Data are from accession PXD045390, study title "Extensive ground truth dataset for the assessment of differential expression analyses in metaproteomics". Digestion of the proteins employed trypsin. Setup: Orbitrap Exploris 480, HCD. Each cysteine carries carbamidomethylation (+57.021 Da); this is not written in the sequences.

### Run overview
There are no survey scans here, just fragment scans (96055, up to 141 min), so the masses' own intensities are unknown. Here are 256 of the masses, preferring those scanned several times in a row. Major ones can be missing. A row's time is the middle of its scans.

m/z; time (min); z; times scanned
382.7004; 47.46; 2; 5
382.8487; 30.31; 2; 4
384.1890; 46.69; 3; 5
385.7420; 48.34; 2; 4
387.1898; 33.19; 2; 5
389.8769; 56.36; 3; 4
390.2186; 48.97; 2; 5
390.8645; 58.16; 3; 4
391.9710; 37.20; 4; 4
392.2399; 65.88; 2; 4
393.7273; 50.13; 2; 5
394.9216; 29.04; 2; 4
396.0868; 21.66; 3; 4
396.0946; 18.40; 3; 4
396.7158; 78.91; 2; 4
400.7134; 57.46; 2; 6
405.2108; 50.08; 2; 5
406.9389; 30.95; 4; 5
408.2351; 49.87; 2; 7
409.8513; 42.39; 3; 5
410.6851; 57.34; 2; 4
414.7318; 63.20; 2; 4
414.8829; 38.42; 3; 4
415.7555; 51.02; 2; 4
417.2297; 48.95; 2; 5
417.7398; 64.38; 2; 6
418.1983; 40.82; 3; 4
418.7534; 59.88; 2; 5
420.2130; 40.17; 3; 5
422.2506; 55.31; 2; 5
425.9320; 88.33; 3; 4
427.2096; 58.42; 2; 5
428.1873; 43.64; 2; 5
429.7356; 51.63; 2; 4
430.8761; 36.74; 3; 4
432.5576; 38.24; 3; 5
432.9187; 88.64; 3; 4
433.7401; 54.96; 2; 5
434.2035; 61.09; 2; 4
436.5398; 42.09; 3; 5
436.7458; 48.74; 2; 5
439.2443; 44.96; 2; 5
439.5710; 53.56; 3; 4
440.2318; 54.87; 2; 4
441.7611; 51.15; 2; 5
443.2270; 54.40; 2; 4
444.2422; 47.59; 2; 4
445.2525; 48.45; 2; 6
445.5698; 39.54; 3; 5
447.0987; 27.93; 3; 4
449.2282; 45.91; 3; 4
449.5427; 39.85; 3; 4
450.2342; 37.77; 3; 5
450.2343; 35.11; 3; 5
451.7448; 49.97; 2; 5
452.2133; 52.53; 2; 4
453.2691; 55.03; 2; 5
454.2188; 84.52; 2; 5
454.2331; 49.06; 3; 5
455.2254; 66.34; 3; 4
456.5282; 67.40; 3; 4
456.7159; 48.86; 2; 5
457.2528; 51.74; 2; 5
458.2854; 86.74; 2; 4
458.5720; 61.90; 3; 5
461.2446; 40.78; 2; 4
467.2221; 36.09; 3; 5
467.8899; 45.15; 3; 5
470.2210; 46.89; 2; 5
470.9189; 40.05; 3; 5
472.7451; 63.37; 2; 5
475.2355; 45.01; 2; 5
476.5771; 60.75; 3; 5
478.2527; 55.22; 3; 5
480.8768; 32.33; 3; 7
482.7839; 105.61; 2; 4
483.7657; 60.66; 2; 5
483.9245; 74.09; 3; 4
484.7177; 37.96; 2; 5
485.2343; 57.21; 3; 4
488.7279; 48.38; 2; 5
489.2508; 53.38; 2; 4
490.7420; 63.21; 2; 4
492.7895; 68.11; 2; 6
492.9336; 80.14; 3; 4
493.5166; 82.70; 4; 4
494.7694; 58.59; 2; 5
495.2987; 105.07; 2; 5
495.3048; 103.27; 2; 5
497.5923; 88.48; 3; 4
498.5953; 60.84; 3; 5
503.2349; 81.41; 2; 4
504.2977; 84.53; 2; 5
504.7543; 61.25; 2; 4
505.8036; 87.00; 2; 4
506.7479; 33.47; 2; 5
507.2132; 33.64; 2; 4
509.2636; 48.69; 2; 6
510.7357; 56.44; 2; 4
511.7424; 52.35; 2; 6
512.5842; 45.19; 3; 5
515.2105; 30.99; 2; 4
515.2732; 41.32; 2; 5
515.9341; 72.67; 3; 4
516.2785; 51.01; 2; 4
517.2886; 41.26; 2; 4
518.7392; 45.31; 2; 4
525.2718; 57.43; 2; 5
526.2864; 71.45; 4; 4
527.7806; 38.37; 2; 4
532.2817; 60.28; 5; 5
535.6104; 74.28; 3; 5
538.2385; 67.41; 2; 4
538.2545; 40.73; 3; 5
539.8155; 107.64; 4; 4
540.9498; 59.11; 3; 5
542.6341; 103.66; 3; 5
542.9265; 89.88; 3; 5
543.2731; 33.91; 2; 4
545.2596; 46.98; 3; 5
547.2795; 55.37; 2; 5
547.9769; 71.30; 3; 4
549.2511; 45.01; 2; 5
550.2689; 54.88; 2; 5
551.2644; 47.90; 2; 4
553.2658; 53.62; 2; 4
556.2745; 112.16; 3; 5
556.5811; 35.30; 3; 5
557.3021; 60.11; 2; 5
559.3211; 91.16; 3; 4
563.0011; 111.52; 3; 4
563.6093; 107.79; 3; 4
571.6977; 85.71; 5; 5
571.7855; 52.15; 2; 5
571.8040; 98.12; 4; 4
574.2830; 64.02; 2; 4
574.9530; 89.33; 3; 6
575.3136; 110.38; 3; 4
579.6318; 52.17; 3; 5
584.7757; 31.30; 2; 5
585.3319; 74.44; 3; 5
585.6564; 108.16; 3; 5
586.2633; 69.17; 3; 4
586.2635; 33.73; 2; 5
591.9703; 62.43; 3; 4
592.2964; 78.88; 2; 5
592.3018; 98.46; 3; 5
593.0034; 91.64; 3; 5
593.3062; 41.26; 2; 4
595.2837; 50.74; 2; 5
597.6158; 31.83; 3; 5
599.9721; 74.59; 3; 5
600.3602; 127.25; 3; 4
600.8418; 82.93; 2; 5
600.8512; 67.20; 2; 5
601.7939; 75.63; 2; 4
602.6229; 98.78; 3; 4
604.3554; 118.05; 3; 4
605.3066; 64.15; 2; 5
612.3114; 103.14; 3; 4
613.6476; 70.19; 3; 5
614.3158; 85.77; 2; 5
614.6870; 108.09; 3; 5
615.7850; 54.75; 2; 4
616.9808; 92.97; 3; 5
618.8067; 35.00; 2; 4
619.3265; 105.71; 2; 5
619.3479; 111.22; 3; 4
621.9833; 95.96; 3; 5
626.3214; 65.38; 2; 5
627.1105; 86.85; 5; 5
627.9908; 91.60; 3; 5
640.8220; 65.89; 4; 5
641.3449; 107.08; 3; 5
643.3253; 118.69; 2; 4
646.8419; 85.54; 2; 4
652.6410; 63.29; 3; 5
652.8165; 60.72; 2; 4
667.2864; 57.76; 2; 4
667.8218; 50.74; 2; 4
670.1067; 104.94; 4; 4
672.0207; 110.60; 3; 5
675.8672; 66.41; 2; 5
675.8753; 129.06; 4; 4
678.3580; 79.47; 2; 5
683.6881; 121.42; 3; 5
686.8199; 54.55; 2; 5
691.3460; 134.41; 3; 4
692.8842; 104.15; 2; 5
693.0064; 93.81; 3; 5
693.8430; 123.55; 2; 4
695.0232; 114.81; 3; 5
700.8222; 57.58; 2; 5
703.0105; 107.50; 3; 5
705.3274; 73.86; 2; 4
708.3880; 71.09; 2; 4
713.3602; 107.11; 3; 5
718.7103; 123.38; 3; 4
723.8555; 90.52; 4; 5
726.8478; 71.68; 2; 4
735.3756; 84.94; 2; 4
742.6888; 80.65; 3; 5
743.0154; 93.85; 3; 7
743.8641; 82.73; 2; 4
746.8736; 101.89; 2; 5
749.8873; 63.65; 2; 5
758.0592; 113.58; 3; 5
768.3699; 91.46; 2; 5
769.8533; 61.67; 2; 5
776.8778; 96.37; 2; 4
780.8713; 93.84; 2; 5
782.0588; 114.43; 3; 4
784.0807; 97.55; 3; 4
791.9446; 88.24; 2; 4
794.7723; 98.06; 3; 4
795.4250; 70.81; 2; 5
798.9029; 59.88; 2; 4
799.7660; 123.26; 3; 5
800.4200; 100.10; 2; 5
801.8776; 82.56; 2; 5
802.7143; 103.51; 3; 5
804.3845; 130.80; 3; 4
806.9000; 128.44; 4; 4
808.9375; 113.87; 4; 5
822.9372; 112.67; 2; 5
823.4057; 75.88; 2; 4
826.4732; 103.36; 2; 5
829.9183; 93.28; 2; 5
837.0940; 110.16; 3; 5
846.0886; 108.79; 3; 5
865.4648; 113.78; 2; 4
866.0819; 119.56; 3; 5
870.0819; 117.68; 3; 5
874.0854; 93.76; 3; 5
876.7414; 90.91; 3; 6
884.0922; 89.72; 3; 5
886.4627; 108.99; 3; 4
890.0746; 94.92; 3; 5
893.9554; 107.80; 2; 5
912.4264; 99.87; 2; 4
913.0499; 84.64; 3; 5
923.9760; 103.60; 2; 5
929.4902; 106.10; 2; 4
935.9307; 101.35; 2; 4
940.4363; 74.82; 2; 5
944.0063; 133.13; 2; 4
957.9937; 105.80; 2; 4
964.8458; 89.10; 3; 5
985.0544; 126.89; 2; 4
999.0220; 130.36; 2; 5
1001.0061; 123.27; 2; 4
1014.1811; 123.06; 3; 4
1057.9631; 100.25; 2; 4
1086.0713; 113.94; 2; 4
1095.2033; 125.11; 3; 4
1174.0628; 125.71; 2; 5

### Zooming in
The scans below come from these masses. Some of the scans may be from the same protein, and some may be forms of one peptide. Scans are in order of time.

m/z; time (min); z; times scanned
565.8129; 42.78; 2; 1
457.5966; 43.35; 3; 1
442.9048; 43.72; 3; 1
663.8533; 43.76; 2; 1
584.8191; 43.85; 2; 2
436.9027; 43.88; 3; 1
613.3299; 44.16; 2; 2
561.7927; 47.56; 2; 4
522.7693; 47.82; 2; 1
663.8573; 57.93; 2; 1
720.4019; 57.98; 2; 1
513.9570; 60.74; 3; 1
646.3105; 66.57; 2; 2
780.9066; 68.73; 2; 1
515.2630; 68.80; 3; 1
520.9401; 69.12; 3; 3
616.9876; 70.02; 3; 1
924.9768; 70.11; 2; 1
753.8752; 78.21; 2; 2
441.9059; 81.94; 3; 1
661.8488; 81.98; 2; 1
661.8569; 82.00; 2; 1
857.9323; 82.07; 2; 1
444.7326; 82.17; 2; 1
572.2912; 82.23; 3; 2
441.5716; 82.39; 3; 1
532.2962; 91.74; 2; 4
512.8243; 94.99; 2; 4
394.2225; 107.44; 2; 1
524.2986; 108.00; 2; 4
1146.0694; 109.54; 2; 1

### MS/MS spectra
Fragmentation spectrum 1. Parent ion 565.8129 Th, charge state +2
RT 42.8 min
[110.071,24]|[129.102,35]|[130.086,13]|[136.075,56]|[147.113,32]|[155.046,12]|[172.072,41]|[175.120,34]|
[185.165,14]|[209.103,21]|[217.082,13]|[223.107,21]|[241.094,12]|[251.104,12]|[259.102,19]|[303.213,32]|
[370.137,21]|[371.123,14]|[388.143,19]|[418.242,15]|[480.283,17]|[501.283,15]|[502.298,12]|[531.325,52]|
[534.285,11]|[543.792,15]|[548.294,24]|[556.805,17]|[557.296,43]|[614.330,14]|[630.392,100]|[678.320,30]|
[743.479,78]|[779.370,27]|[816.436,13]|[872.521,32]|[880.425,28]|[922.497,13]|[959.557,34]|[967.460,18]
Peaks accounted for:
147.113 y(1)
303.213 y(2)
418.242 y(3)
531.325 y(4)
630.392 y(5)
743.479 y(6)
872.521 y(7)
959.557 y(8)
480.283 y(8)++
172.072 b(2)
259.102 b(3)
388.143 b(4)
129.102 y(1)-H2O
130.086 y(1)-NH3
155.046 b(2)-NH3
241.094 b(3)-H2O
370.137 b(4)-H2O
371.123 b(4)-NH3
556.805 precursor-H2O++
557.296 precursor-NH3++
217.082 int SE
Matches:
  GNSEIVLDRK [0.99]

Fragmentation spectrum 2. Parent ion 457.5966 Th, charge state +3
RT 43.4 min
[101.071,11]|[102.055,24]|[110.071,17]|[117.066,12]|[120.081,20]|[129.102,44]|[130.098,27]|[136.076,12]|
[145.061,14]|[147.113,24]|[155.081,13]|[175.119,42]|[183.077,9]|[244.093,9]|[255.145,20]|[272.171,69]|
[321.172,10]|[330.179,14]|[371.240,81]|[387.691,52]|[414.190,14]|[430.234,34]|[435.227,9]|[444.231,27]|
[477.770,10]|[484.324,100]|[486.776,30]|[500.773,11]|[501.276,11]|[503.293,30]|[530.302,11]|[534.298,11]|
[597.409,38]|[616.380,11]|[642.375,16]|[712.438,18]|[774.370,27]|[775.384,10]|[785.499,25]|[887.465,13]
Peaks accounted for:
175.119 y(1)
272.171 y(2)
371.240 y(3)
484.324 y(4)
597.409 y(5)
712.438 y(6)
642.375 y(11)++
145.061 b(2)
530.302 b(5)
330.179 b(6)++
774.370 b(7)
387.691 b(7)++
887.465 b(8)
444.231 b(8)++
500.773 b(9)++
255.145 y(2)-NH3
321.172 b(6)-H2O++
435.227 b(8)-H2O++
117.066 a(2)
102.055 E immonium
501.276 b(9)++ 13C
Matches:
  SGTRKEDLLVPR [0.99]

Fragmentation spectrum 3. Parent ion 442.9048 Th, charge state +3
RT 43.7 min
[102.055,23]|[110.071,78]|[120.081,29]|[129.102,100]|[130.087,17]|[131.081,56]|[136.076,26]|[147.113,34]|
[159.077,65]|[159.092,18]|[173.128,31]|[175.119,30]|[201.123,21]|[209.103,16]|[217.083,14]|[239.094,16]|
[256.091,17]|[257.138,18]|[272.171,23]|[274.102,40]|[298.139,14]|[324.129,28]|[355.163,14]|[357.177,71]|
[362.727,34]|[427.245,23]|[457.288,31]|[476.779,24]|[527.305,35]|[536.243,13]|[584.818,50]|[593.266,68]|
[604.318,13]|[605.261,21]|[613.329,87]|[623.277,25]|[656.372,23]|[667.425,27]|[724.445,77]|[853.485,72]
Peaks accounted for:
147.113 y(1)
457.288 y(4)
667.425 y(6)
724.445 y(7)
362.727 y(7)++
853.485 y(8)
427.245 y(8)++
476.779 y(9)++
527.305 y(10)++
584.818 y(11)++
613.329 y(12)++
159.077 b(2)
274.102 b(3)
129.102 y(1)-H2O
130.087 y(1)-NH3
604.318 y(12)-H2O++
256.091 b(3)-H2O
131.081 a(2)
173.128 int TV-CO
201.123 int TV
217.083 int DT
102.055 E immonium
Matches:
  TGDTVEGPIRGPK [0.99]

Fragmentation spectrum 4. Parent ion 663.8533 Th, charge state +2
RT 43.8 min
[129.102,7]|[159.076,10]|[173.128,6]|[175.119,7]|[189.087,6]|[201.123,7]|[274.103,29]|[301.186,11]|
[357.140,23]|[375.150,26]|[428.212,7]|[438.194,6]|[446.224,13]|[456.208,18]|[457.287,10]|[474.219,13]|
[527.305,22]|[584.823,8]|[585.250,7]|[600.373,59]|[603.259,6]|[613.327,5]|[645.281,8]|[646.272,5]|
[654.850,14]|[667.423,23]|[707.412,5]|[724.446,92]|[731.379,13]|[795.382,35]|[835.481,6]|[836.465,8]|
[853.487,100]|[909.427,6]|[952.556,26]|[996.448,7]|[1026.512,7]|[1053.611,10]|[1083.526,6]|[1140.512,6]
The same neutral mass as scan 3, at another charge and at about the same time. The peaks in common include scan 3's b(3), y(4), y(6), y(7), y(8), y(10)++, y(11)++ and y(12)++.
Peaks accounted for:
301.186 y(3)
457.287 y(4)
667.423 y(6)
724.446 y(7)
853.487 y(8)
952.556 y(9)
1053.611 y(10)
527.305 y(10)++
584.823 y(11)++
613.327 y(12)++
159.076 b(2)
274.103 b(3)
375.150 b(4)
474.219 b(5)
603.259 b(6)
1026.512 b(10)
129.102 y(1)-H2O
707.412 y(7)-NH3
835.481 y(8)-H2O
836.465 y(8)-NH3
357.140 b(4)-H2O
456.208 b(5)-H2O
585.250 b(6)-H2O
446.224 a(5)
654.850 precursor-H2O++
173.128 int TV-CO
201.123 int TV
Matches:
  TGDTVEGPIRGPK [0.99]
Looks chimeric with: STGSSNPYNM[Oxidation]VR/2 at m/z 664.80, with y(1) 175.119, b(2) 189.087, y(6) 795.382, y(7) 909.427, y(8) 996.448, y(10) 1140.512

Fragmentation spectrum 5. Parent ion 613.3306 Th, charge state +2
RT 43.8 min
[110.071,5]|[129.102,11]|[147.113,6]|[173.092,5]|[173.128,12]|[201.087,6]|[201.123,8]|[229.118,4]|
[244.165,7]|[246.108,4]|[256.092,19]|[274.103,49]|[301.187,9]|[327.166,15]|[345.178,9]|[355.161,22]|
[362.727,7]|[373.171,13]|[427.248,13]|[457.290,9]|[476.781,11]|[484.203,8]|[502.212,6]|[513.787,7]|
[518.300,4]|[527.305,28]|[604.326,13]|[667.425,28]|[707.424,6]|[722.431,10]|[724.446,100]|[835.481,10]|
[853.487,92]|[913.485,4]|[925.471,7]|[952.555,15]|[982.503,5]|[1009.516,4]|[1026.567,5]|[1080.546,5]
Relative to scan 4, the neutral mass is about 101.05 Da lighter. The peaks in common include scan 4's y(3), y(4), y(6), y(7), y(8), y(9) and y(10)++. Shifted by that mass: that scan's b(4) to 274.103 (b(3) here), b(5) to 373.171 (b(4) here), b(6) to 502.212 (b(5) here), b(10) to 925.471 (b(9) here).
Peaks accounted for:
147.113 y(1)
244.165 y(2)
301.187 y(3)
457.290 y(4)
667.425 y(6)
724.446 y(7)
362.727 y(7)++
853.487 y(8)
427.248 y(8)++
952.555 y(9)
476.781 y(9)++
527.305 y(10)++
274.103 b(3)
373.171 b(4)
502.212 b(5)
925.471 b(9)
982.503 b(10)
129.102 y(1)-H2O
707.424 y(7)-NH3
835.481 y(8)-H2O
518.300 y(10)-H2O++
256.092 b(3)-H2O
355.161 b(4)-H2O
484.203 b(5)-H2O
246.108 a(3)
345.178 a(4)
604.326 precursor-H2O++
173.128 int TV-CO
201.123 int TV
229.118 int VE
Matches:
  GDTVEGPIRGPK [0.99]

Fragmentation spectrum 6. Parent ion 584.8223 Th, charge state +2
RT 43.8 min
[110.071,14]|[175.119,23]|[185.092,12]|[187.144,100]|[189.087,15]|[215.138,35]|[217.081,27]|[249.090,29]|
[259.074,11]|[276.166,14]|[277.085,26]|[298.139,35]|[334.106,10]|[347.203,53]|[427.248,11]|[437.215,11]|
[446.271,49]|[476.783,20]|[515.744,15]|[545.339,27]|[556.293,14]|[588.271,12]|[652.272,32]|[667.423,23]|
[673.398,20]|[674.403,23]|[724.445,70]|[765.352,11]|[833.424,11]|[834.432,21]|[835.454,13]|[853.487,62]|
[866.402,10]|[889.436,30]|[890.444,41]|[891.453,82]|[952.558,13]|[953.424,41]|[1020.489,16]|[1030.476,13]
Relative to scan 5, this peptide measures about 57.02 Da lighter. The peaks in common include that scan's y(6), y(7), y(8), y(8)++, y(9) and y(9)++. Shifted by that mass: that scan's b(3) to 217.081 (b(2) here).
Peaks accounted for:
667.423 y(6)
724.445 y(7)
853.487 y(8)
427.248 y(8)++
952.558 y(9)
476.783 y(9)++
217.081 b(2)
298.139 b(3)-H2O
189.087 a(2)
Matches:
  DTVEGPIRGPK [0.75]

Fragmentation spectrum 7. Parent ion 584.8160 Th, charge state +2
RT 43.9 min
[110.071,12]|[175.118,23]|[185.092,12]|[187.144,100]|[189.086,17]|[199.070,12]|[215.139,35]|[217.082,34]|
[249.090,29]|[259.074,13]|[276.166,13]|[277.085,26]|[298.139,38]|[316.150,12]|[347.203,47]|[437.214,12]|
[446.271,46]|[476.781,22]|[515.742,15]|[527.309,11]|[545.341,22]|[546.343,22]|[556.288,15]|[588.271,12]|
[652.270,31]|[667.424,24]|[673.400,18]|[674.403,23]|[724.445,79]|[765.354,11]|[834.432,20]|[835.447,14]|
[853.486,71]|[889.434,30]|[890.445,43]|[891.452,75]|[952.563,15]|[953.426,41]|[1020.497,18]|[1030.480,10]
Against scan 5, this peptide measures about 57.03 Da lighter. Shared peaks include that scan's y(6), y(7), y(8), y(9), y(9)++ and y(10)++. Moved by the same mass: that scan's b(4) to 316.150 (b(3) here).
Peaks accounted for:
667.424 y(6)
724.445 y(7)
853.486 y(8)
952.563 y(9)
476.781 y(9)++
527.309 y(10)++
217.082 b(2)
316.150 b(3)
199.070 b(2)-H2O
298.139 b(3)-H2O
189.086 a(2)
Matches:
  DTVEGPIRGPK [0.99]

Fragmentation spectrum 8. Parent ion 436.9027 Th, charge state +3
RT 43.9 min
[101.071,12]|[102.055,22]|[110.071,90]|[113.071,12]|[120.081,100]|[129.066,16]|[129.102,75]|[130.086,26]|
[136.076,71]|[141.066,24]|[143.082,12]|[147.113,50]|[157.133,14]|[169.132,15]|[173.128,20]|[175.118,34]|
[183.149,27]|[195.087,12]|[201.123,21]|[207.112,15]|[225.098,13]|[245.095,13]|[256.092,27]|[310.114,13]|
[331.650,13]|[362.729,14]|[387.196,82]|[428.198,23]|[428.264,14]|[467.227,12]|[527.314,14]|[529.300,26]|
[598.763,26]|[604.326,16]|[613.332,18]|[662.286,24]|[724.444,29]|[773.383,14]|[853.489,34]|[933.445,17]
Peaks accounted for:
147.113 y(1)
724.444 y(7)
362.729 y(7)++
853.489 y(8)
527.314 y(10)++
613.332 y(12)++
141.066 b(2)
256.092 b(3)
129.102 y(1)-H2O
130.086 y(1)-NH3
604.326 y(12)-H2O++
113.071 a(2)
102.055 E immonium
Matches:
  T[Dehydrated]GDTVEGPIRGPK [0.30]
  TGD[Dehydrated]TVEGPIRGPK [0.10]
These differ only in where the modification sits.

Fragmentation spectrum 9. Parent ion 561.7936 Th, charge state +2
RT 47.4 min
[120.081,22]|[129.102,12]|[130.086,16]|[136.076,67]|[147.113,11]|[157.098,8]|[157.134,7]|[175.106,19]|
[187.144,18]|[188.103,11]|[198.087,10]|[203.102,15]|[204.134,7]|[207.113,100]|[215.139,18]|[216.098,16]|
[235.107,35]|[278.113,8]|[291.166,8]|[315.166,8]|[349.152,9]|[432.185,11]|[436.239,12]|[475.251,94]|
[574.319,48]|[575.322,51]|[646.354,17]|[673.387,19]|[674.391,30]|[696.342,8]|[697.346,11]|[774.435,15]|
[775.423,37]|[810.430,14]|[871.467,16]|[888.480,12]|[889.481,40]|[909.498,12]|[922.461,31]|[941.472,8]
Peaks accounted for:
147.113 y(1)
204.134 y(2)
291.166 y(3)
475.251 y(5)
574.319 y(6)
673.387 y(7)
774.435 y(8)
888.480 y(9)
235.107 b(2)
349.152 b(3)
129.102 y(1)-H2O
130.086 y(1)-NH3
432.185 b(4)-H2O
207.113 a(2)
188.103 int NT-CO
198.087 int NT-H2O
216.098 int NT
278.113 int YN
315.166 int NTV
136.076 Y immonium
Matches:
  AYNTVVPSSGK [0.99]

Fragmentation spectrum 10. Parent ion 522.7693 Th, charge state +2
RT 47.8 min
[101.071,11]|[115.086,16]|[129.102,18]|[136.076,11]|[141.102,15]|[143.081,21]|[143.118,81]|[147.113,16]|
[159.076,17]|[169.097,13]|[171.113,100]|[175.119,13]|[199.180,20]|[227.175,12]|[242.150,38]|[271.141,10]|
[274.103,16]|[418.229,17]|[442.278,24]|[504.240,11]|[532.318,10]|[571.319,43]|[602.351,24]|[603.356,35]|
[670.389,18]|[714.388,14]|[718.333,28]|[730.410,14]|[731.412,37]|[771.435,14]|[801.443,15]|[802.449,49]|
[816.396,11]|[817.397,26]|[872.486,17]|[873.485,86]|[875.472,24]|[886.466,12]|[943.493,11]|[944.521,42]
Relative to scan 4, the neutral mass is about 282.17 Da lighter. Shared peaks include that scan's b(2) and b(3). Shifted by that mass: that scan's y(4) to 175.119 (y(1) here), y(7) to 442.278 (y(4) here), y(8) to 571.319 (y(5) here), y(9) to 670.389 (y(6) here), y(10) to 771.435 (y(7) here).
Peaks accounted for:
175.119 y(1)
442.278 y(4)
571.319 y(5)
670.389 y(6)
771.435 y(7)
886.466 y(8)
943.493 y(9)
159.076 b(2)
274.103 b(3)
Matches:
  TGDTVEGPIR [0.99]
Looks chimeric with: VAAAQALAAEK/2 at m/z 521.80, with y(1) 147.113, b(2) 171.113, b(3) 242.150, y(4) 418.229, y(6) 602.351, y(7) 730.410, y(8) 801.443, y(9) 872.486

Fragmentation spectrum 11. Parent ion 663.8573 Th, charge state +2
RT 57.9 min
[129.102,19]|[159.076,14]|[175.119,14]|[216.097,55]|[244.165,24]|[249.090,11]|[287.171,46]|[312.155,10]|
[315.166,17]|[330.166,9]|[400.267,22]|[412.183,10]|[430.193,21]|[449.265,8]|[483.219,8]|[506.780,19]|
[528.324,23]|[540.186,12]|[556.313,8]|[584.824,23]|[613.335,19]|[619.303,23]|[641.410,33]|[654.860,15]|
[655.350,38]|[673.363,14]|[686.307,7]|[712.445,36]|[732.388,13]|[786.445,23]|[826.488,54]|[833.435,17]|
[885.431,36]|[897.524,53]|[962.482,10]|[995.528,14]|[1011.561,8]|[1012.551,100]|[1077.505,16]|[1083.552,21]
Peaks accounted for:
244.165 y(2)
400.267 y(3)
528.324 y(4)
641.410 y(5)
712.445 y(6)
826.488 y(7)
897.524 y(8)
449.265 y(8)++
1012.551 y(9)
506.780 y(9)++
556.313 y(10)++
584.824 y(11)++
613.335 y(12)++
159.076 b(2)
216.097 b(3)
315.166 b(4)
430.193 b(5)
686.307 b(8)
1083.552 b(11)
129.102 y(1)-H2O
995.528 y(9)-NH3
412.183 b(5)-H2O
483.219 b(6)-H2O
287.171 a(4)
655.350 precursor-NH3++
Matches:
  TGGVDANALQRPK [0.99]

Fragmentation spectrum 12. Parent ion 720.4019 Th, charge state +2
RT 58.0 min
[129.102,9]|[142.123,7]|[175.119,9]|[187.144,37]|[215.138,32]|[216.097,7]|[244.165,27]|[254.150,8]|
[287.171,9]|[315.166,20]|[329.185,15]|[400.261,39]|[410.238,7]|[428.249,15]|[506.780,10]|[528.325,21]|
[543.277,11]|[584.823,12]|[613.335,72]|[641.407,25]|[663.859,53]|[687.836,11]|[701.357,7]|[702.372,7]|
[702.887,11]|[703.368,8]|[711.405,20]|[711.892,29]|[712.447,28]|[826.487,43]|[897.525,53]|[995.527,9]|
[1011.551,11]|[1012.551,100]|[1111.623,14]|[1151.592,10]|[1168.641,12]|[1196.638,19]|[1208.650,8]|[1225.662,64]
Relative to scan 11, this peptide measures about 113.09 Da heavier. The peaks in common include scan 11's y(5), y(6), y(7), y(8), y(9), y(9)++, y(11)++ and y(12)++. Moved by the same mass: that scan's b(3) to 329.185 (b(4) here), b(4) to 428.249 (b(5) here), b(5) to 543.277 (b(6) here), b(11) to 1196.638 (b(12) here).
Peaks accounted for:
244.165 y(2)
400.261 y(3)
528.325 y(4)
641.407 y(5)
712.447 y(6)
826.487 y(7)
897.525 y(8)
1012.551 y(9)
506.780 y(9)++
1111.623 y(10)
1168.641 y(11)
584.823 y(11)++
1225.662 y(12)
613.335 y(12)++
663.859 y(13)++
215.138 b(2)
329.185 b(4)
428.249 b(5)
543.277 b(6)
1196.638 b(12)
129.102 y(1)-H2O
995.527 y(9)-NH3
254.150 b(3)-H2O
410.238 b(5)-H2O
187.144 a(2)
711.892 precursor-NH3++
216.097 int TGG
315.166 int TGGV
Matches:
  LTGGVDANALQRPK [0.99]

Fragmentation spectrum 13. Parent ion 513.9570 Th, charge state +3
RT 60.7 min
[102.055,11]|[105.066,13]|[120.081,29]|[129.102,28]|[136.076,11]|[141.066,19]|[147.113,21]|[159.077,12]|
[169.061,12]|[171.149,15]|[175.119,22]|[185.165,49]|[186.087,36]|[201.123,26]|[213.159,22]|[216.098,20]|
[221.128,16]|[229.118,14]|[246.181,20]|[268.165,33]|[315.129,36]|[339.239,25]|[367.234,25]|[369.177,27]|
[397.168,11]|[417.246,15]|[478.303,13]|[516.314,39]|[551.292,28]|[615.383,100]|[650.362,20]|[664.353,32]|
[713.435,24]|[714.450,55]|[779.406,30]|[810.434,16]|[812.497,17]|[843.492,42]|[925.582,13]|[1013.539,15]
Peaks accounted for: nothing assigned
Matches: unassigned

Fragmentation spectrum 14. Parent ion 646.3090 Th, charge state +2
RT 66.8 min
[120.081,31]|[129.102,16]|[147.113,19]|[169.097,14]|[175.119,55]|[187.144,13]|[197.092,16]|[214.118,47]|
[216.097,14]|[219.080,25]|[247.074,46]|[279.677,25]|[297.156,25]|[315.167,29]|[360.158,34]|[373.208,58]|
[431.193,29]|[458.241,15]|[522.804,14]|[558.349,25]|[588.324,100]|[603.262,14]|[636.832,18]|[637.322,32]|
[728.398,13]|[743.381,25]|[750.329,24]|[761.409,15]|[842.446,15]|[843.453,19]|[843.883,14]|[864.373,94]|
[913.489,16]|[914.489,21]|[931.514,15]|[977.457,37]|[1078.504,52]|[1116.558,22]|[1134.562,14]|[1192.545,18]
Peaks accounted for:
147.113 y(1)
373.208 y(3)
603.262 y(5)
750.329 y(6)
864.373 y(7)
977.457 y(8)
1078.504 y(9)
1192.545 y(10)
214.118 b(2)
315.167 b(3)
129.102 y(1)-H2O
197.092 b(2)-NH3
297.156 b(3)-H2O
216.097 int NT
120.081 F immonium
Matches:
  VNTINFDDPEK [0.99]

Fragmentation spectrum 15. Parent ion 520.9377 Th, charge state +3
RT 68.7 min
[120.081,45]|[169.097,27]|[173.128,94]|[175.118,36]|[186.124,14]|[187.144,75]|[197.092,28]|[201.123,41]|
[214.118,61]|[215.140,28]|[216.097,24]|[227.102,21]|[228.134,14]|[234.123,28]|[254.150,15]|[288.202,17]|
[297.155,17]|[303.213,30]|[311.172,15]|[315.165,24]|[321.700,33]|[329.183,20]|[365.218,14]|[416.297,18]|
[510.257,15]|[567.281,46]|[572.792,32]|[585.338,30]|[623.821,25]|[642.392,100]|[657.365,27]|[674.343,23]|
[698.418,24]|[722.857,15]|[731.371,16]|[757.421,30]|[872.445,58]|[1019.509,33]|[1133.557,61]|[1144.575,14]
Relative to scan 14, the neutral mass is about 269.19 Da heavier. The peaks in common include that scan's b(2) and b(3). Moved by the same mass: that scan's y(1) to 416.297 (y(3) here), y(3) to 642.392 (y(5) here), y(5) to 872.445 (y(7) here), y(6) to 1019.509 (y(8) here), y(7) to 1133.557 (y(9) here).
Peaks accounted for:
175.118 y(1)
288.202 y(2)
416.297 y(3)
642.392 y(5)
321.700 y(5)++
757.421 y(6)
872.445 y(7)
1019.509 y(8)
510.257 y(8)++
1133.557 y(9)
567.281 y(9)++
623.821 y(10)++
674.343 y(11)++
731.371 y(12)++
214.118 b(2)
315.165 b(3)
722.857 y(12)-NH3++
197.092 b(2)-NH3
297.155 b(3)-H2O
186.124 a(2)
187.144 int TI-CO
215.140 int TI
216.097 int NT
227.102 int PE
228.134 int IN
311.172 int NTI-H2O
329.183 int NTI
120.081 F immonium
Matches:
  VNTINFDDPEKIR [0.99]

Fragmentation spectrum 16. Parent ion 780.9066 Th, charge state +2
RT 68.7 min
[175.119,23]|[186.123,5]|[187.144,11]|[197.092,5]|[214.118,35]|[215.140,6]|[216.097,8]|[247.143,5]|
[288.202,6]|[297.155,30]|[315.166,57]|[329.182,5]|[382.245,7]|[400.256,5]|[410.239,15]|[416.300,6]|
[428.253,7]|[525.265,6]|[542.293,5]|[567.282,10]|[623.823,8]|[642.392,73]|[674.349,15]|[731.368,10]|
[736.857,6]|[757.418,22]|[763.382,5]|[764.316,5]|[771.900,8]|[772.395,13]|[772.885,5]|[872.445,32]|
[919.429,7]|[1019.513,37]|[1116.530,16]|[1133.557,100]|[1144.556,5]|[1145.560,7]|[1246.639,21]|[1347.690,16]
Same neutral mass as scan 15, at another charge and at about the same time. The peaks in common include scan 15's y(6), y(7), y(8), y(9), y(9)++, y(10)++, y(11)++ and y(12)++.
Peaks accounted for:
175.119 y(1)
288.202 y(2)
416.300 y(3)
642.392 y(5)
757.418 y(6)
872.445 y(7)
1019.513 y(8)
1133.557 y(9)
567.282 y(9)++
1246.639 y(10)
623.823 y(10)++
1347.690 y(11)
674.349 y(11)++
731.368 y(12)++
214.118 b(2)
315.166 b(3)
428.253 b(4)
542.293 b(5)
1116.530 y(9)-NH3
197.092 b(2)-NH3
297.155 b(3)-H2O
410.239 b(4)-H2O
525.265 b(5)-NH3
186.123 a(2)
400.256 a(4)
771.900 precursor-H2O++
772.395 precursor-NH3++
187.144 int TI-CO
215.140 int TI
216.097 int NT
329.182 int NTI
Matches:
  VNTINFDDPEKIR [0.99]

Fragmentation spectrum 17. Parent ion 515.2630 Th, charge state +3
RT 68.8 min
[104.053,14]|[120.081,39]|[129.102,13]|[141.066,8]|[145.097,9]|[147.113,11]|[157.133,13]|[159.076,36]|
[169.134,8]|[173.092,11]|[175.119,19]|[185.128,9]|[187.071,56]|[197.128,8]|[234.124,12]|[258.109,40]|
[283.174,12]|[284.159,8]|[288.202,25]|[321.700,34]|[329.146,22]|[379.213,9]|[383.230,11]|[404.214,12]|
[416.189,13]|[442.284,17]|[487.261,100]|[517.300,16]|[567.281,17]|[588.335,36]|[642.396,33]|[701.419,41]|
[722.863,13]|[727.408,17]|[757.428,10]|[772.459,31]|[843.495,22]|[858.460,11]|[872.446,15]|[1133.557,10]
Relative to scan 15, the neutral mass is about 17.02 Da lighter. Recurring here: that scan's y(1), y(2), y(5), y(5)++, y(6), y(7), y(9) and y(9)++. Moved by the same mass, divided by the ion's charge: scan 15's y(12)++ to 722.863.
Peaks accounted for:
175.119 y(1)
288.202 y(2)
642.396 y(5)
321.700 y(5)++
757.428 y(6)
379.213 y(6)++
872.446 y(7)
1133.557 y(9)
567.281 y(9)++
722.863 y(12)++
120.081 F immonium
Matches:
  VN[Ammonia-loss]TINFDDPEKIR [0.70]

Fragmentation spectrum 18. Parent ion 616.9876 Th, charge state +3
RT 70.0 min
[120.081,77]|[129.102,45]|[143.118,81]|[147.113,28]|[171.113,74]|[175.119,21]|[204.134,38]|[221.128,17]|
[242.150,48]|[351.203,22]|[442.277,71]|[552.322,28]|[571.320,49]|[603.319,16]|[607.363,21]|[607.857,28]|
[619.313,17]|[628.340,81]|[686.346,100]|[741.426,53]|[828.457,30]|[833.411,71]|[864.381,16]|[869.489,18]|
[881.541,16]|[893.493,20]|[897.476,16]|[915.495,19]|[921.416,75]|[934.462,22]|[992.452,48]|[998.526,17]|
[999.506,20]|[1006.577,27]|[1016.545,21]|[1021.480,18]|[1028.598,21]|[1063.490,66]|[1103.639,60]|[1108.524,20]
Peaks accounted for:
175.119 y(1)
442.277 y(4)
571.320 y(5)
686.346 y(6)
833.411 y(7)
934.462 y(8)
1108.524 y(10)
628.340 b(6)
741.426 b(7)
828.457 b(8)
915.495 b(9)
1016.545 b(10)
897.476 b(9)-H2O
998.526 b(10)-H2O
999.506 b(10)-NH3
120.081 F immonium
Matches:
  SVRGEVISSTFDEPAVR [0.99]
Looks chimeric with: AVAAGMNPM[Oxidation]DLK/2 at m/z 617.30, with y(1) 147.113, b(2) 171.113, b(3) 242.150, y(5) 619.313, y(8) 921.416, y(9) 992.452, y(10) 1063.490

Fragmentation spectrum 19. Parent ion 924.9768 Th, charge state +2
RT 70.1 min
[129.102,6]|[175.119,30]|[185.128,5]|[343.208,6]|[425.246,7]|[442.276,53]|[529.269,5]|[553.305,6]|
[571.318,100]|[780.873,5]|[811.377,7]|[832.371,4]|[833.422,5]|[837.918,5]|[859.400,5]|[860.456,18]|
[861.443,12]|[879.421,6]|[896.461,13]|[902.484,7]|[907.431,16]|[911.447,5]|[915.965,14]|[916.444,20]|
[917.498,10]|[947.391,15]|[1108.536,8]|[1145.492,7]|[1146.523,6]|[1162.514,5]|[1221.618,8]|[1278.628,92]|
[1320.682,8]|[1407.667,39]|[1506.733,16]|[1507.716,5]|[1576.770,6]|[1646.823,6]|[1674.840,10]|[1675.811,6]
Same neutral mass as scan 18, at another charge and at about the same time. Shared peaks include scan 18's y(1), y(4), y(5), y(7) and y(10).
Peaks accounted for:
175.119 y(1)
442.276 y(4)
571.318 y(5)
833.422 y(7)
1108.536 y(10)
1221.618 y(11)
1320.682 y(12)
1506.733 y(14)
343.208 b(3)
529.269 b(5)
1278.628 b(12)
1407.667 b(13)
1674.840 b(16)
837.918 b(16)++
425.246 y(4)-NH3
553.305 y(5)-H2O
916.444 y(8)-H2O
915.965 precursor-H2O++
Matches:
  SVRGEVISSTFDEPAVR [0.99]

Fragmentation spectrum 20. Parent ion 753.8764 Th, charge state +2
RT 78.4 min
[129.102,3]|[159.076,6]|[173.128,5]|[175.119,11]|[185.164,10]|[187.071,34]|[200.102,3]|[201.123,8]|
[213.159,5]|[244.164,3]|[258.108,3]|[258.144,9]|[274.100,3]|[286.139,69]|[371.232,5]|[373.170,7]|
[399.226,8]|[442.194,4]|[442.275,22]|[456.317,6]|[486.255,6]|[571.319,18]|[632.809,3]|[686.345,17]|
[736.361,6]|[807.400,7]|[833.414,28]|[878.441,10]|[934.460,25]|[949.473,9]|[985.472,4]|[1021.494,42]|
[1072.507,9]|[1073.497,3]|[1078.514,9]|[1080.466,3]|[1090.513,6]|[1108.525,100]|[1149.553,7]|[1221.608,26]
Relative to scan 19, this peptide measures about 342.20 Da lighter. The peaks in common include that scan's y(1), y(4), y(5), y(7), y(10) and y(11). Shifted by that mass: scan 19's b(5) to 187.071 (b(2) here).
Peaks accounted for:
175.119 y(1)
442.275 y(4)
571.319 y(5)
686.345 y(6)
833.414 y(7)
934.460 y(8)
1021.494 y(9)
1108.525 y(10)
1221.608 y(11)
187.071 b(2)
286.139 b(3)
399.226 b(4)
486.255 b(5)
1090.513 y(10)-H2O
159.076 a(2)
258.144 a(3)
173.128 int IS-CO
185.164 int VI-CO
201.123 int IS
213.159 int VI
Matches:
  GEVISSTFDEPAVR [0.99]

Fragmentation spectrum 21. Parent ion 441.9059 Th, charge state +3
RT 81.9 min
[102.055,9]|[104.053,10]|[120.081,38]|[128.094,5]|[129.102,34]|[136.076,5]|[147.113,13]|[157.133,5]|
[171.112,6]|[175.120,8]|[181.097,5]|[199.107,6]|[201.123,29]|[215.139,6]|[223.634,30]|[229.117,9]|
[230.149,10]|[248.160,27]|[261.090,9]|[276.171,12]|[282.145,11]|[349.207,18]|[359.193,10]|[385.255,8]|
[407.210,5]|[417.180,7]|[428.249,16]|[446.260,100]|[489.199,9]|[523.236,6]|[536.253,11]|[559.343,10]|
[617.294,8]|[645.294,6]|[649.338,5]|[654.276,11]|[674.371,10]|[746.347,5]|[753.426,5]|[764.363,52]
Peaks accounted for:
147.113 y(1)
248.160 y(2)
349.207 y(3)
446.260 y(4)
223.634 y(4)++
559.343 y(5)
674.371 y(6)
276.171 b(2)
407.210 b(3)
536.253 b(4)
649.338 b(5)
764.363 b(6)
129.102 y(1)-H2O
230.149 y(2)-H2O
428.249 y(4)-H2O
746.347 b(6)-H2O
171.112 int PT-CO
181.097 int PT-H2O
199.107 int PT
201.123 int LD-CO
229.117 int LD
261.090 int ME
489.199 int MELD
102.055 E immonium
104.053 M immonium
120.081 F immonium
Matches:
  FKMELDIPTTK isolated at M+1 [0.99]

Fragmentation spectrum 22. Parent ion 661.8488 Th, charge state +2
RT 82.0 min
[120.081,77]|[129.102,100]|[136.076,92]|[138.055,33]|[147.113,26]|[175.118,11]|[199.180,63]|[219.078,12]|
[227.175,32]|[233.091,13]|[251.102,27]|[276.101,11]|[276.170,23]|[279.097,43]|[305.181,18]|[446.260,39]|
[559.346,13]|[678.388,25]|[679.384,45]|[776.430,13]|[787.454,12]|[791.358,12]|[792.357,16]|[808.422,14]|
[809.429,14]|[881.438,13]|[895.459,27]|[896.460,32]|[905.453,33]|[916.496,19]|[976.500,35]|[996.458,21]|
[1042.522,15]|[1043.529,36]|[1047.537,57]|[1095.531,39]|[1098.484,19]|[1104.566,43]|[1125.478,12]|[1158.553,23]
Peaks accounted for:
147.113 y(1)
446.260 y(4)
559.346 y(5)
787.454 y(7)
916.496 y(8)
1047.537 y(9)
276.170 b(2)
129.102 y(1)-H2O
120.081 F immonium
Matches:
  FKMELDIPTTK [0.90]

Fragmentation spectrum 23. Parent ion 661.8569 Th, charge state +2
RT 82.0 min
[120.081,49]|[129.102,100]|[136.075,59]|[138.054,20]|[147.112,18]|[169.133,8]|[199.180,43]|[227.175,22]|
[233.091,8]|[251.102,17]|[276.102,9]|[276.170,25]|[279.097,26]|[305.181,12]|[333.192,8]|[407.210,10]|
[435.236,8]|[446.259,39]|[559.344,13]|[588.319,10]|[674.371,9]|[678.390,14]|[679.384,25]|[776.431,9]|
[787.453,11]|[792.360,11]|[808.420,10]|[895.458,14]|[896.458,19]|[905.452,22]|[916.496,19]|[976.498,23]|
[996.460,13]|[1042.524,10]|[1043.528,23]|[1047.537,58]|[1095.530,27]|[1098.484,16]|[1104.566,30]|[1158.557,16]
The same precursor as scan 22 and at about the same time. The peaks in common include that scan's b(2), y(1), y(4), y(5), y(7), y(8) and y(9).
Peaks accounted for:
147.112 y(1)
446.259 y(4)
559.344 y(5)
674.371 y(6)
787.453 y(7)
916.496 y(8)
1047.537 y(9)
588.319 y(10)++
276.170 b(2)
407.210 b(3)
129.102 y(1)-H2O
120.081 F immonium
Matches:
  FKMELDIPTTK [0.99]

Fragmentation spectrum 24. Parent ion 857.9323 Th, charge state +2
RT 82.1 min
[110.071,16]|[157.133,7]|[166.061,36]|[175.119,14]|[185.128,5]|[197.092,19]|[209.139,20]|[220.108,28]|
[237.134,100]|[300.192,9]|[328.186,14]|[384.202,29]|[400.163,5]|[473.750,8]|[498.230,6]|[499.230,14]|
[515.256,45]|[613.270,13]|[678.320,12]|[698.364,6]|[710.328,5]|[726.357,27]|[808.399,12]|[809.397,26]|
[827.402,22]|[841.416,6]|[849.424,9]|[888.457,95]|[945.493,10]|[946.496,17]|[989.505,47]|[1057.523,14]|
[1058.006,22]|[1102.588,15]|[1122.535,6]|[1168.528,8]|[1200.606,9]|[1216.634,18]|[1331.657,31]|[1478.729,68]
Peaks accounted for:
175.119 y(1)
515.256 y(4)
678.320 y(5)
888.457 y(7)
989.505 y(8)
1102.588 y(9)
1216.634 y(10)
1331.657 y(11)
1478.729 y(12)
808.399 y(13)++
237.134 b(2)
384.202 b(3)
499.230 b(4)
613.270 b(5)
726.357 b(6)
827.402 b(7)
1200.606 b(10)
498.230 y(4)-NH3
809.397 b(7)-H2O
209.139 a(2)
698.364 a(6)
849.424 precursor-NH3++
400.163 int HFD
110.071 H immonium
Matches:
  VHFDNLTPLYPNER [0.99]

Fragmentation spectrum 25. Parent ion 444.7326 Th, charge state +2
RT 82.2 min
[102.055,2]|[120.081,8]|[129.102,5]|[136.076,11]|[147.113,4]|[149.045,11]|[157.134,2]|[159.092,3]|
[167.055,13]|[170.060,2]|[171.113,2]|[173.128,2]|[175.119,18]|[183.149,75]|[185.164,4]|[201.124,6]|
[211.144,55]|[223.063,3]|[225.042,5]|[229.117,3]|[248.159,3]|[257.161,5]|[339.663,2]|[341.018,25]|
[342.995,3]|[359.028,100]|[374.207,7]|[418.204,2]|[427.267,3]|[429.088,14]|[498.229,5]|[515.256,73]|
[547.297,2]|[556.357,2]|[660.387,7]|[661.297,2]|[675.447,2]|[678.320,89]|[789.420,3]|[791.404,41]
Compared with scan 24, this peptide measures about 826.40 Da lighter. Shared peaks include that scan's y(1), y(4) and y(5). Moved by the same mass: that scan's b(10) to 374.207 (b(3) here).
Peaks accounted for:
175.119 y(1)
418.204 y(3)
515.256 y(4)
678.320 y(5)
339.663 y(5)++
791.404 y(6)
211.144 b(2)
374.207 b(3)
498.229 y(4)-NH3
661.297 y(5)-NH3
183.149 a(2)
102.055 E immonium
136.076 Y immonium
Matches:
  PLYPNER [0.98]

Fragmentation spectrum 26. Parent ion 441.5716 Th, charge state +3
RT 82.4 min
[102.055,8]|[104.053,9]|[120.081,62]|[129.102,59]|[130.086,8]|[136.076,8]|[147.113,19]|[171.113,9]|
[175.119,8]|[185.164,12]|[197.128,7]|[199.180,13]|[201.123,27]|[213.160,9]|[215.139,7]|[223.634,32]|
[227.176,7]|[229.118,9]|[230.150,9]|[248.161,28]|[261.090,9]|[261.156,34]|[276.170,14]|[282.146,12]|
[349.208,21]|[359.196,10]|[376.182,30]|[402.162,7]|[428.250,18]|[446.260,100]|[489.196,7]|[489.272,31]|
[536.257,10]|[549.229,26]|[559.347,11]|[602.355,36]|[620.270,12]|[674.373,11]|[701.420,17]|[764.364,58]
The same neutral mass as scan 23, in a different charge state and at about the same time. The peaks in common include scan 23's b(2), y(1), y(4), y(5) and y(6).
Peaks accounted for:
147.113 y(1)
248.161 y(2)
349.208 y(3)
446.260 y(4)
223.634 y(4)++
559.347 y(5)
674.373 y(6)
276.170 b(2)
536.257 b(4)
764.364 b(6)
129.102 y(1)-H2O
130.086 y(1)-NH3
230.150 y(2)-H2O
428.250 y(4)-H2O
201.123 int LD-CO
229.118 int LD
261.090 int ME
102.055 E immonium
104.053 M immonium
120.081 F immonium
Matches:
  FKMELDIPTTK [0.99]

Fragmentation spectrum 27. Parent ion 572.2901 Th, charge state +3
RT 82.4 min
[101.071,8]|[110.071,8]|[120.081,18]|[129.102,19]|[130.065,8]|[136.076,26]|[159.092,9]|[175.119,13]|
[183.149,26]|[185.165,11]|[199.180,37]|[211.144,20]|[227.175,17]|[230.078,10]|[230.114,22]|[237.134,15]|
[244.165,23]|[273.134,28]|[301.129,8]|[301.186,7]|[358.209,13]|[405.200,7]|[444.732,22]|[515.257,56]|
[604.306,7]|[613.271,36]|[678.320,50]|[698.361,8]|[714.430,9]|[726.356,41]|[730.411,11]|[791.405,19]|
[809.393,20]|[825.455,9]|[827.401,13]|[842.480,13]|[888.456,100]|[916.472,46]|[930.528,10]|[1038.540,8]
The same neutral mass as scan 24, in a different charge state and at about the same time. The peaks in common include that scan's b(2), b(5), b(6), b(7), y(1), y(4), y(5) and y(7).
Peaks accounted for:
175.119 y(1)
515.257 y(4)
678.320 y(5)
791.405 y(6)
888.456 y(7)
444.732 y(7)++
237.134 b(2)
613.271 b(5)
726.356 b(6)
827.401 b(7)
809.393 b(7)-H2O
405.200 b(7)-H2O++
698.361 a(6)
183.149 int PL-CO
211.144 int PL
230.078 int DN
110.071 H immonium
120.081 F immonium
136.076 Y immonium
Matches:
  VHFDNLTPLYPNER [0.99]

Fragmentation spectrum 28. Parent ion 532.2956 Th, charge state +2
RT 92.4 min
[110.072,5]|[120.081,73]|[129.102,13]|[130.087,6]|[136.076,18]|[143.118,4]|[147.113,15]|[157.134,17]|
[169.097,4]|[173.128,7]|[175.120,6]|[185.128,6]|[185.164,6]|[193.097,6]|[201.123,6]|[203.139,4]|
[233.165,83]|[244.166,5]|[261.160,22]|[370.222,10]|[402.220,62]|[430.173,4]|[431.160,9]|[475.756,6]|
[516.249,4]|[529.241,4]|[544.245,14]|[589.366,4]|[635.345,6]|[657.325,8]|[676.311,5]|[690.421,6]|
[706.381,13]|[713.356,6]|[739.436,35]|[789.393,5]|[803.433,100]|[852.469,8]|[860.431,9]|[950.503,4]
Peaks accounted for:
147.113 y(1)
635.345 y(5)
706.381 y(6)
803.433 y(7)
402.220 y(7)++
950.503 y(8)
475.756 y(8)++
261.160 b(2)
129.102 y(1)-H2O
130.087 y(1)-NH3
739.436 y(7)-CH4SO
370.222 y(7)-CH4SO++
233.165 a(2)
169.097 int PA
431.160 int PAM[Oxidation]D
544.245 int PAM[Oxidation]DI
657.325 int PAM[Oxidation]DIL
120.081 F immonium
Matches:
  IFPAM[Oxidation]DILK [0.99]

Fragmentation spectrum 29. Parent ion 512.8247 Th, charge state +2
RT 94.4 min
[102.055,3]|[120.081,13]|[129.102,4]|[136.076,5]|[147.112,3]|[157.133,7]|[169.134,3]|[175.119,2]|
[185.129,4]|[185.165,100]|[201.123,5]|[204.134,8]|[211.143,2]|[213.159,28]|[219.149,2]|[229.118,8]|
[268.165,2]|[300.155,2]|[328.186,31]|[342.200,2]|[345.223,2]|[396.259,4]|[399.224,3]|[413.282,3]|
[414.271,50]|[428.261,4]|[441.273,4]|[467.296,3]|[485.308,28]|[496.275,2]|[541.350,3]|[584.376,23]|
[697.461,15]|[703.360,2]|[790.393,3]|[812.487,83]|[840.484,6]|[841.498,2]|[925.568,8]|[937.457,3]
Peaks accounted for:
147.112 y(1)
204.134 y(2)
414.271 y(4)
485.308 y(5)
584.376 y(6)
697.461 y(7)
812.487 y(8)
925.568 y(9)
213.159 b(2)
328.186 b(3)
441.273 b(4)
129.102 y(1)-H2O
396.259 y(4)-H2O
185.165 a(2)
201.123 int ID-CO
211.143 int PL
229.118 int ID
268.165 int VAP
342.200 int IDL
399.224 int DLVA
Matches:
  VIDLVAPLGK [0.99]

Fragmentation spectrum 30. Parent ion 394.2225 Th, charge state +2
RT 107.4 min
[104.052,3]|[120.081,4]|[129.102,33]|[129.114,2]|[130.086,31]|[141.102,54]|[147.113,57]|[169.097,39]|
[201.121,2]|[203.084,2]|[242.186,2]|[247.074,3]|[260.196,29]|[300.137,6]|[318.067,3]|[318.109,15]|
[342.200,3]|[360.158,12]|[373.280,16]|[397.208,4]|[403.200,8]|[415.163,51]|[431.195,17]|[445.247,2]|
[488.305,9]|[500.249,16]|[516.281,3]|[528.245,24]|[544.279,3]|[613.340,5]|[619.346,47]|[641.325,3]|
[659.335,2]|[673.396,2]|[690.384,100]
Peaks accounted for:
147.113 y(1)
260.196 y(2)
373.280 y(3)
488.305 y(4)
619.346 y(5)
690.384 y(6)
169.097 b(2)
300.137 b(3)
415.163 b(4)
528.245 b(5)
641.325 b(6)
129.102 y(1)-H2O
130.086 y(1)-NH3
242.186 y(2)-H2O
141.102 a(2)
500.249 a(5)
613.340 a(6)
203.084 int AM
247.074 int MD
318.109 int AMD
342.200 int DIL
360.158 int MDI
431.195 int AMDI
104.052 M immonium
Matches:
  PAMDILK [0.99]

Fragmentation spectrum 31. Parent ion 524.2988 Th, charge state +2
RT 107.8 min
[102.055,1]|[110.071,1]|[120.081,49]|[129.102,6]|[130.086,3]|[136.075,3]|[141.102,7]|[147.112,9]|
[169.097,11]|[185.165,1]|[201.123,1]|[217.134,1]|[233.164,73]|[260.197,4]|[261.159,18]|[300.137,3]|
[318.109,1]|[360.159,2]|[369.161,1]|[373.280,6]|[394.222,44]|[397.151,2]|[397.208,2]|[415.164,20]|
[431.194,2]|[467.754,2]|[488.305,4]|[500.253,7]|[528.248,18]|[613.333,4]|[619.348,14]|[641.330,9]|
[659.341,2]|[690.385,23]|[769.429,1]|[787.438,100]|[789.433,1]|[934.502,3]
Relative to scan 28, this peptide measures about 15.99 Da lighter. Shared peaks include scan 28's b(2) and y(1). Moved by the same mass, divided by the ion's charge: that scan's y(5) to 619.348, y(6) to 690.385, y(7) to 787.438, y(7)++ to 394.222, y(8) to 934.502.
Peaks accounted for:
147.112 y(1)
260.197 y(2)
373.280 y(3)
488.305 y(4)
619.348 y(5)
690.385 y(6)
787.438 y(7)
394.222 y(7)++
934.502 y(8)
467.754 y(8)++
261.159 b(2)
129.102 y(1)-H2O
130.086 y(1)-NH3
769.429 y(7)-H2O
233.164 a(2)
141.102 int PA-CO
169.097 int PA
300.137 int PAM
318.109 int AMD
360.159 int MDI
415.164 int PAMD
431.194 int AMDI
528.248 int PAMDI
641.330 int PAMDIL
120.081 F immonium
Matches:
  IFPAMDILK [0.99]

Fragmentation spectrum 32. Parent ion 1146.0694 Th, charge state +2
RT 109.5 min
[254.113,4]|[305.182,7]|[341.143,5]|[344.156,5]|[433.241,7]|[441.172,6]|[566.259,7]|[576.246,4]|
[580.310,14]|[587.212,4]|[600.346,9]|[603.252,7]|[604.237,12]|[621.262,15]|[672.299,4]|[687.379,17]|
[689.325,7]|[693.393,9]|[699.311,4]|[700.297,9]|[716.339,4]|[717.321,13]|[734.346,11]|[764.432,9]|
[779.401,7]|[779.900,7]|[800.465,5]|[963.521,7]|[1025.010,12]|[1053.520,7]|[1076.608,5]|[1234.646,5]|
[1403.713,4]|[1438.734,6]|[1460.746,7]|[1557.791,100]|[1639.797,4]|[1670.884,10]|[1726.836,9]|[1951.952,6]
Peaks accounted for:
600.346 y(5)
687.379 y(6)
800.465 y(7)
963.521 y(8)
1076.608 y(9)
1403.713 y(12)
1460.746 y(13)
1557.791 y(14)
779.401 y(14)++
1670.884 y(15)
344.156 b(4)
621.262 b(6)
734.346 b(7)
441.172 b(5)-NH3
603.252 b(6)-H2O
604.237 b(6)-NH3
716.339 b(7)-H2O
717.321 b(7)-NH3
779.900 y(14)++ 13C
Matches:
  SANANYLPGPDDIYISPSQIR [0.99]
Looks chimeric with: DAGPPGASSNGFNENLALFQTGK/2 at m/z 1146.55, with y(3) 305.182, b(4) 341.143, y(4) 433.241, b(7) 566.259, y(5) 580.310, y(6) 693.393, y(7) 764.432, y(11) 1234.646, y(13) 1438.734, y(15) 1639.797, y(16) 1726.836, y(19) 1951.952

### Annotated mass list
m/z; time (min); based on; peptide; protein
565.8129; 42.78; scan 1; GNSEIVLDRK; rho
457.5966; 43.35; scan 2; SGTRKEDLLVPR; rho
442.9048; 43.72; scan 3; TGDTVEGPIRGPK; rho
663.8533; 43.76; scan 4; TGDTVEGPIRGPK; rho
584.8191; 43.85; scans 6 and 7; DTVEGPIRGPK; rho
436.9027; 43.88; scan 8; T[Dehydrated]GDTVEGPIRGPK (only a guess); rho, if the peptide is right
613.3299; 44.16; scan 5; GDTVEGPIRGPK; rho
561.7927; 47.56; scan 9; AYNTVVPSSGK; rho
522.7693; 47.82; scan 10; TGDTVEGPIR; rho
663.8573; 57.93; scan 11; TGGVDANALQRPK; rho
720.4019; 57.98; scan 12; LTGGVDANALQRPK; rho
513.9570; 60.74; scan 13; unknown; -
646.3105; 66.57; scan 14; VNTINFDDPEK; rho
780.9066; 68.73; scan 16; VNTINFDDPEKIR; rho
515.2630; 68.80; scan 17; VN[Ammonia-loss]TINFDDPEKIR (uncertain); rho, if the peptide is right
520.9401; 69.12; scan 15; VNTINFDDPEKIR; rho
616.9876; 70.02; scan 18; SVRGEVISSTFDEPAVR; rho
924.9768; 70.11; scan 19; SVRGEVISSTFDEPAVR; rho
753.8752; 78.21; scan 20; GEVISSTFDEPAVR; rho
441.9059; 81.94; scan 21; FKMELDIPTTK isolated at M+1; rho
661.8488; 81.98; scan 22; FKMELDIPTTK; rho
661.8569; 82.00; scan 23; FKMELDIPTTK; rho
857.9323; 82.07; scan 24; VHFDNLTPLYPNER; rho
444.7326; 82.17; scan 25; PLYPNER; rho
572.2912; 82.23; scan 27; VHFDNLTPLYPNER; rho
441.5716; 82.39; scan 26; FKMELDIPTTK; rho
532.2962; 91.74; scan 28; IFPAM[Oxidation]DILK; rho
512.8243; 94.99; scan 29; VIDLVAPLGK; rho
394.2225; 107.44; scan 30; PAMDILK; rho
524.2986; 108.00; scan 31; IFPAMDILK; rho
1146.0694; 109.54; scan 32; SANANYLPGPDDIYISPSQIR; rho

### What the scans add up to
- Scans 1, 2, 3, 4, 5, 7, 9, 10, 11, 12, 14, 15, 16, 18, 19, 20, 21, 22, 23, 24, 25, 26, 27, 28, 29, 30, 31 and 32: 20 peptides of Transcription termination factor Rho (rho, Q1MA17, Rhizobium johnstonii). These scans cover residues 70-90, 96-108, 119-131, 134-158, 164-173, 225-241, 276-286, 288-301, 342-351 and 357-377 of its 421 residues. Scans 6, 8 and 17 may belong here too.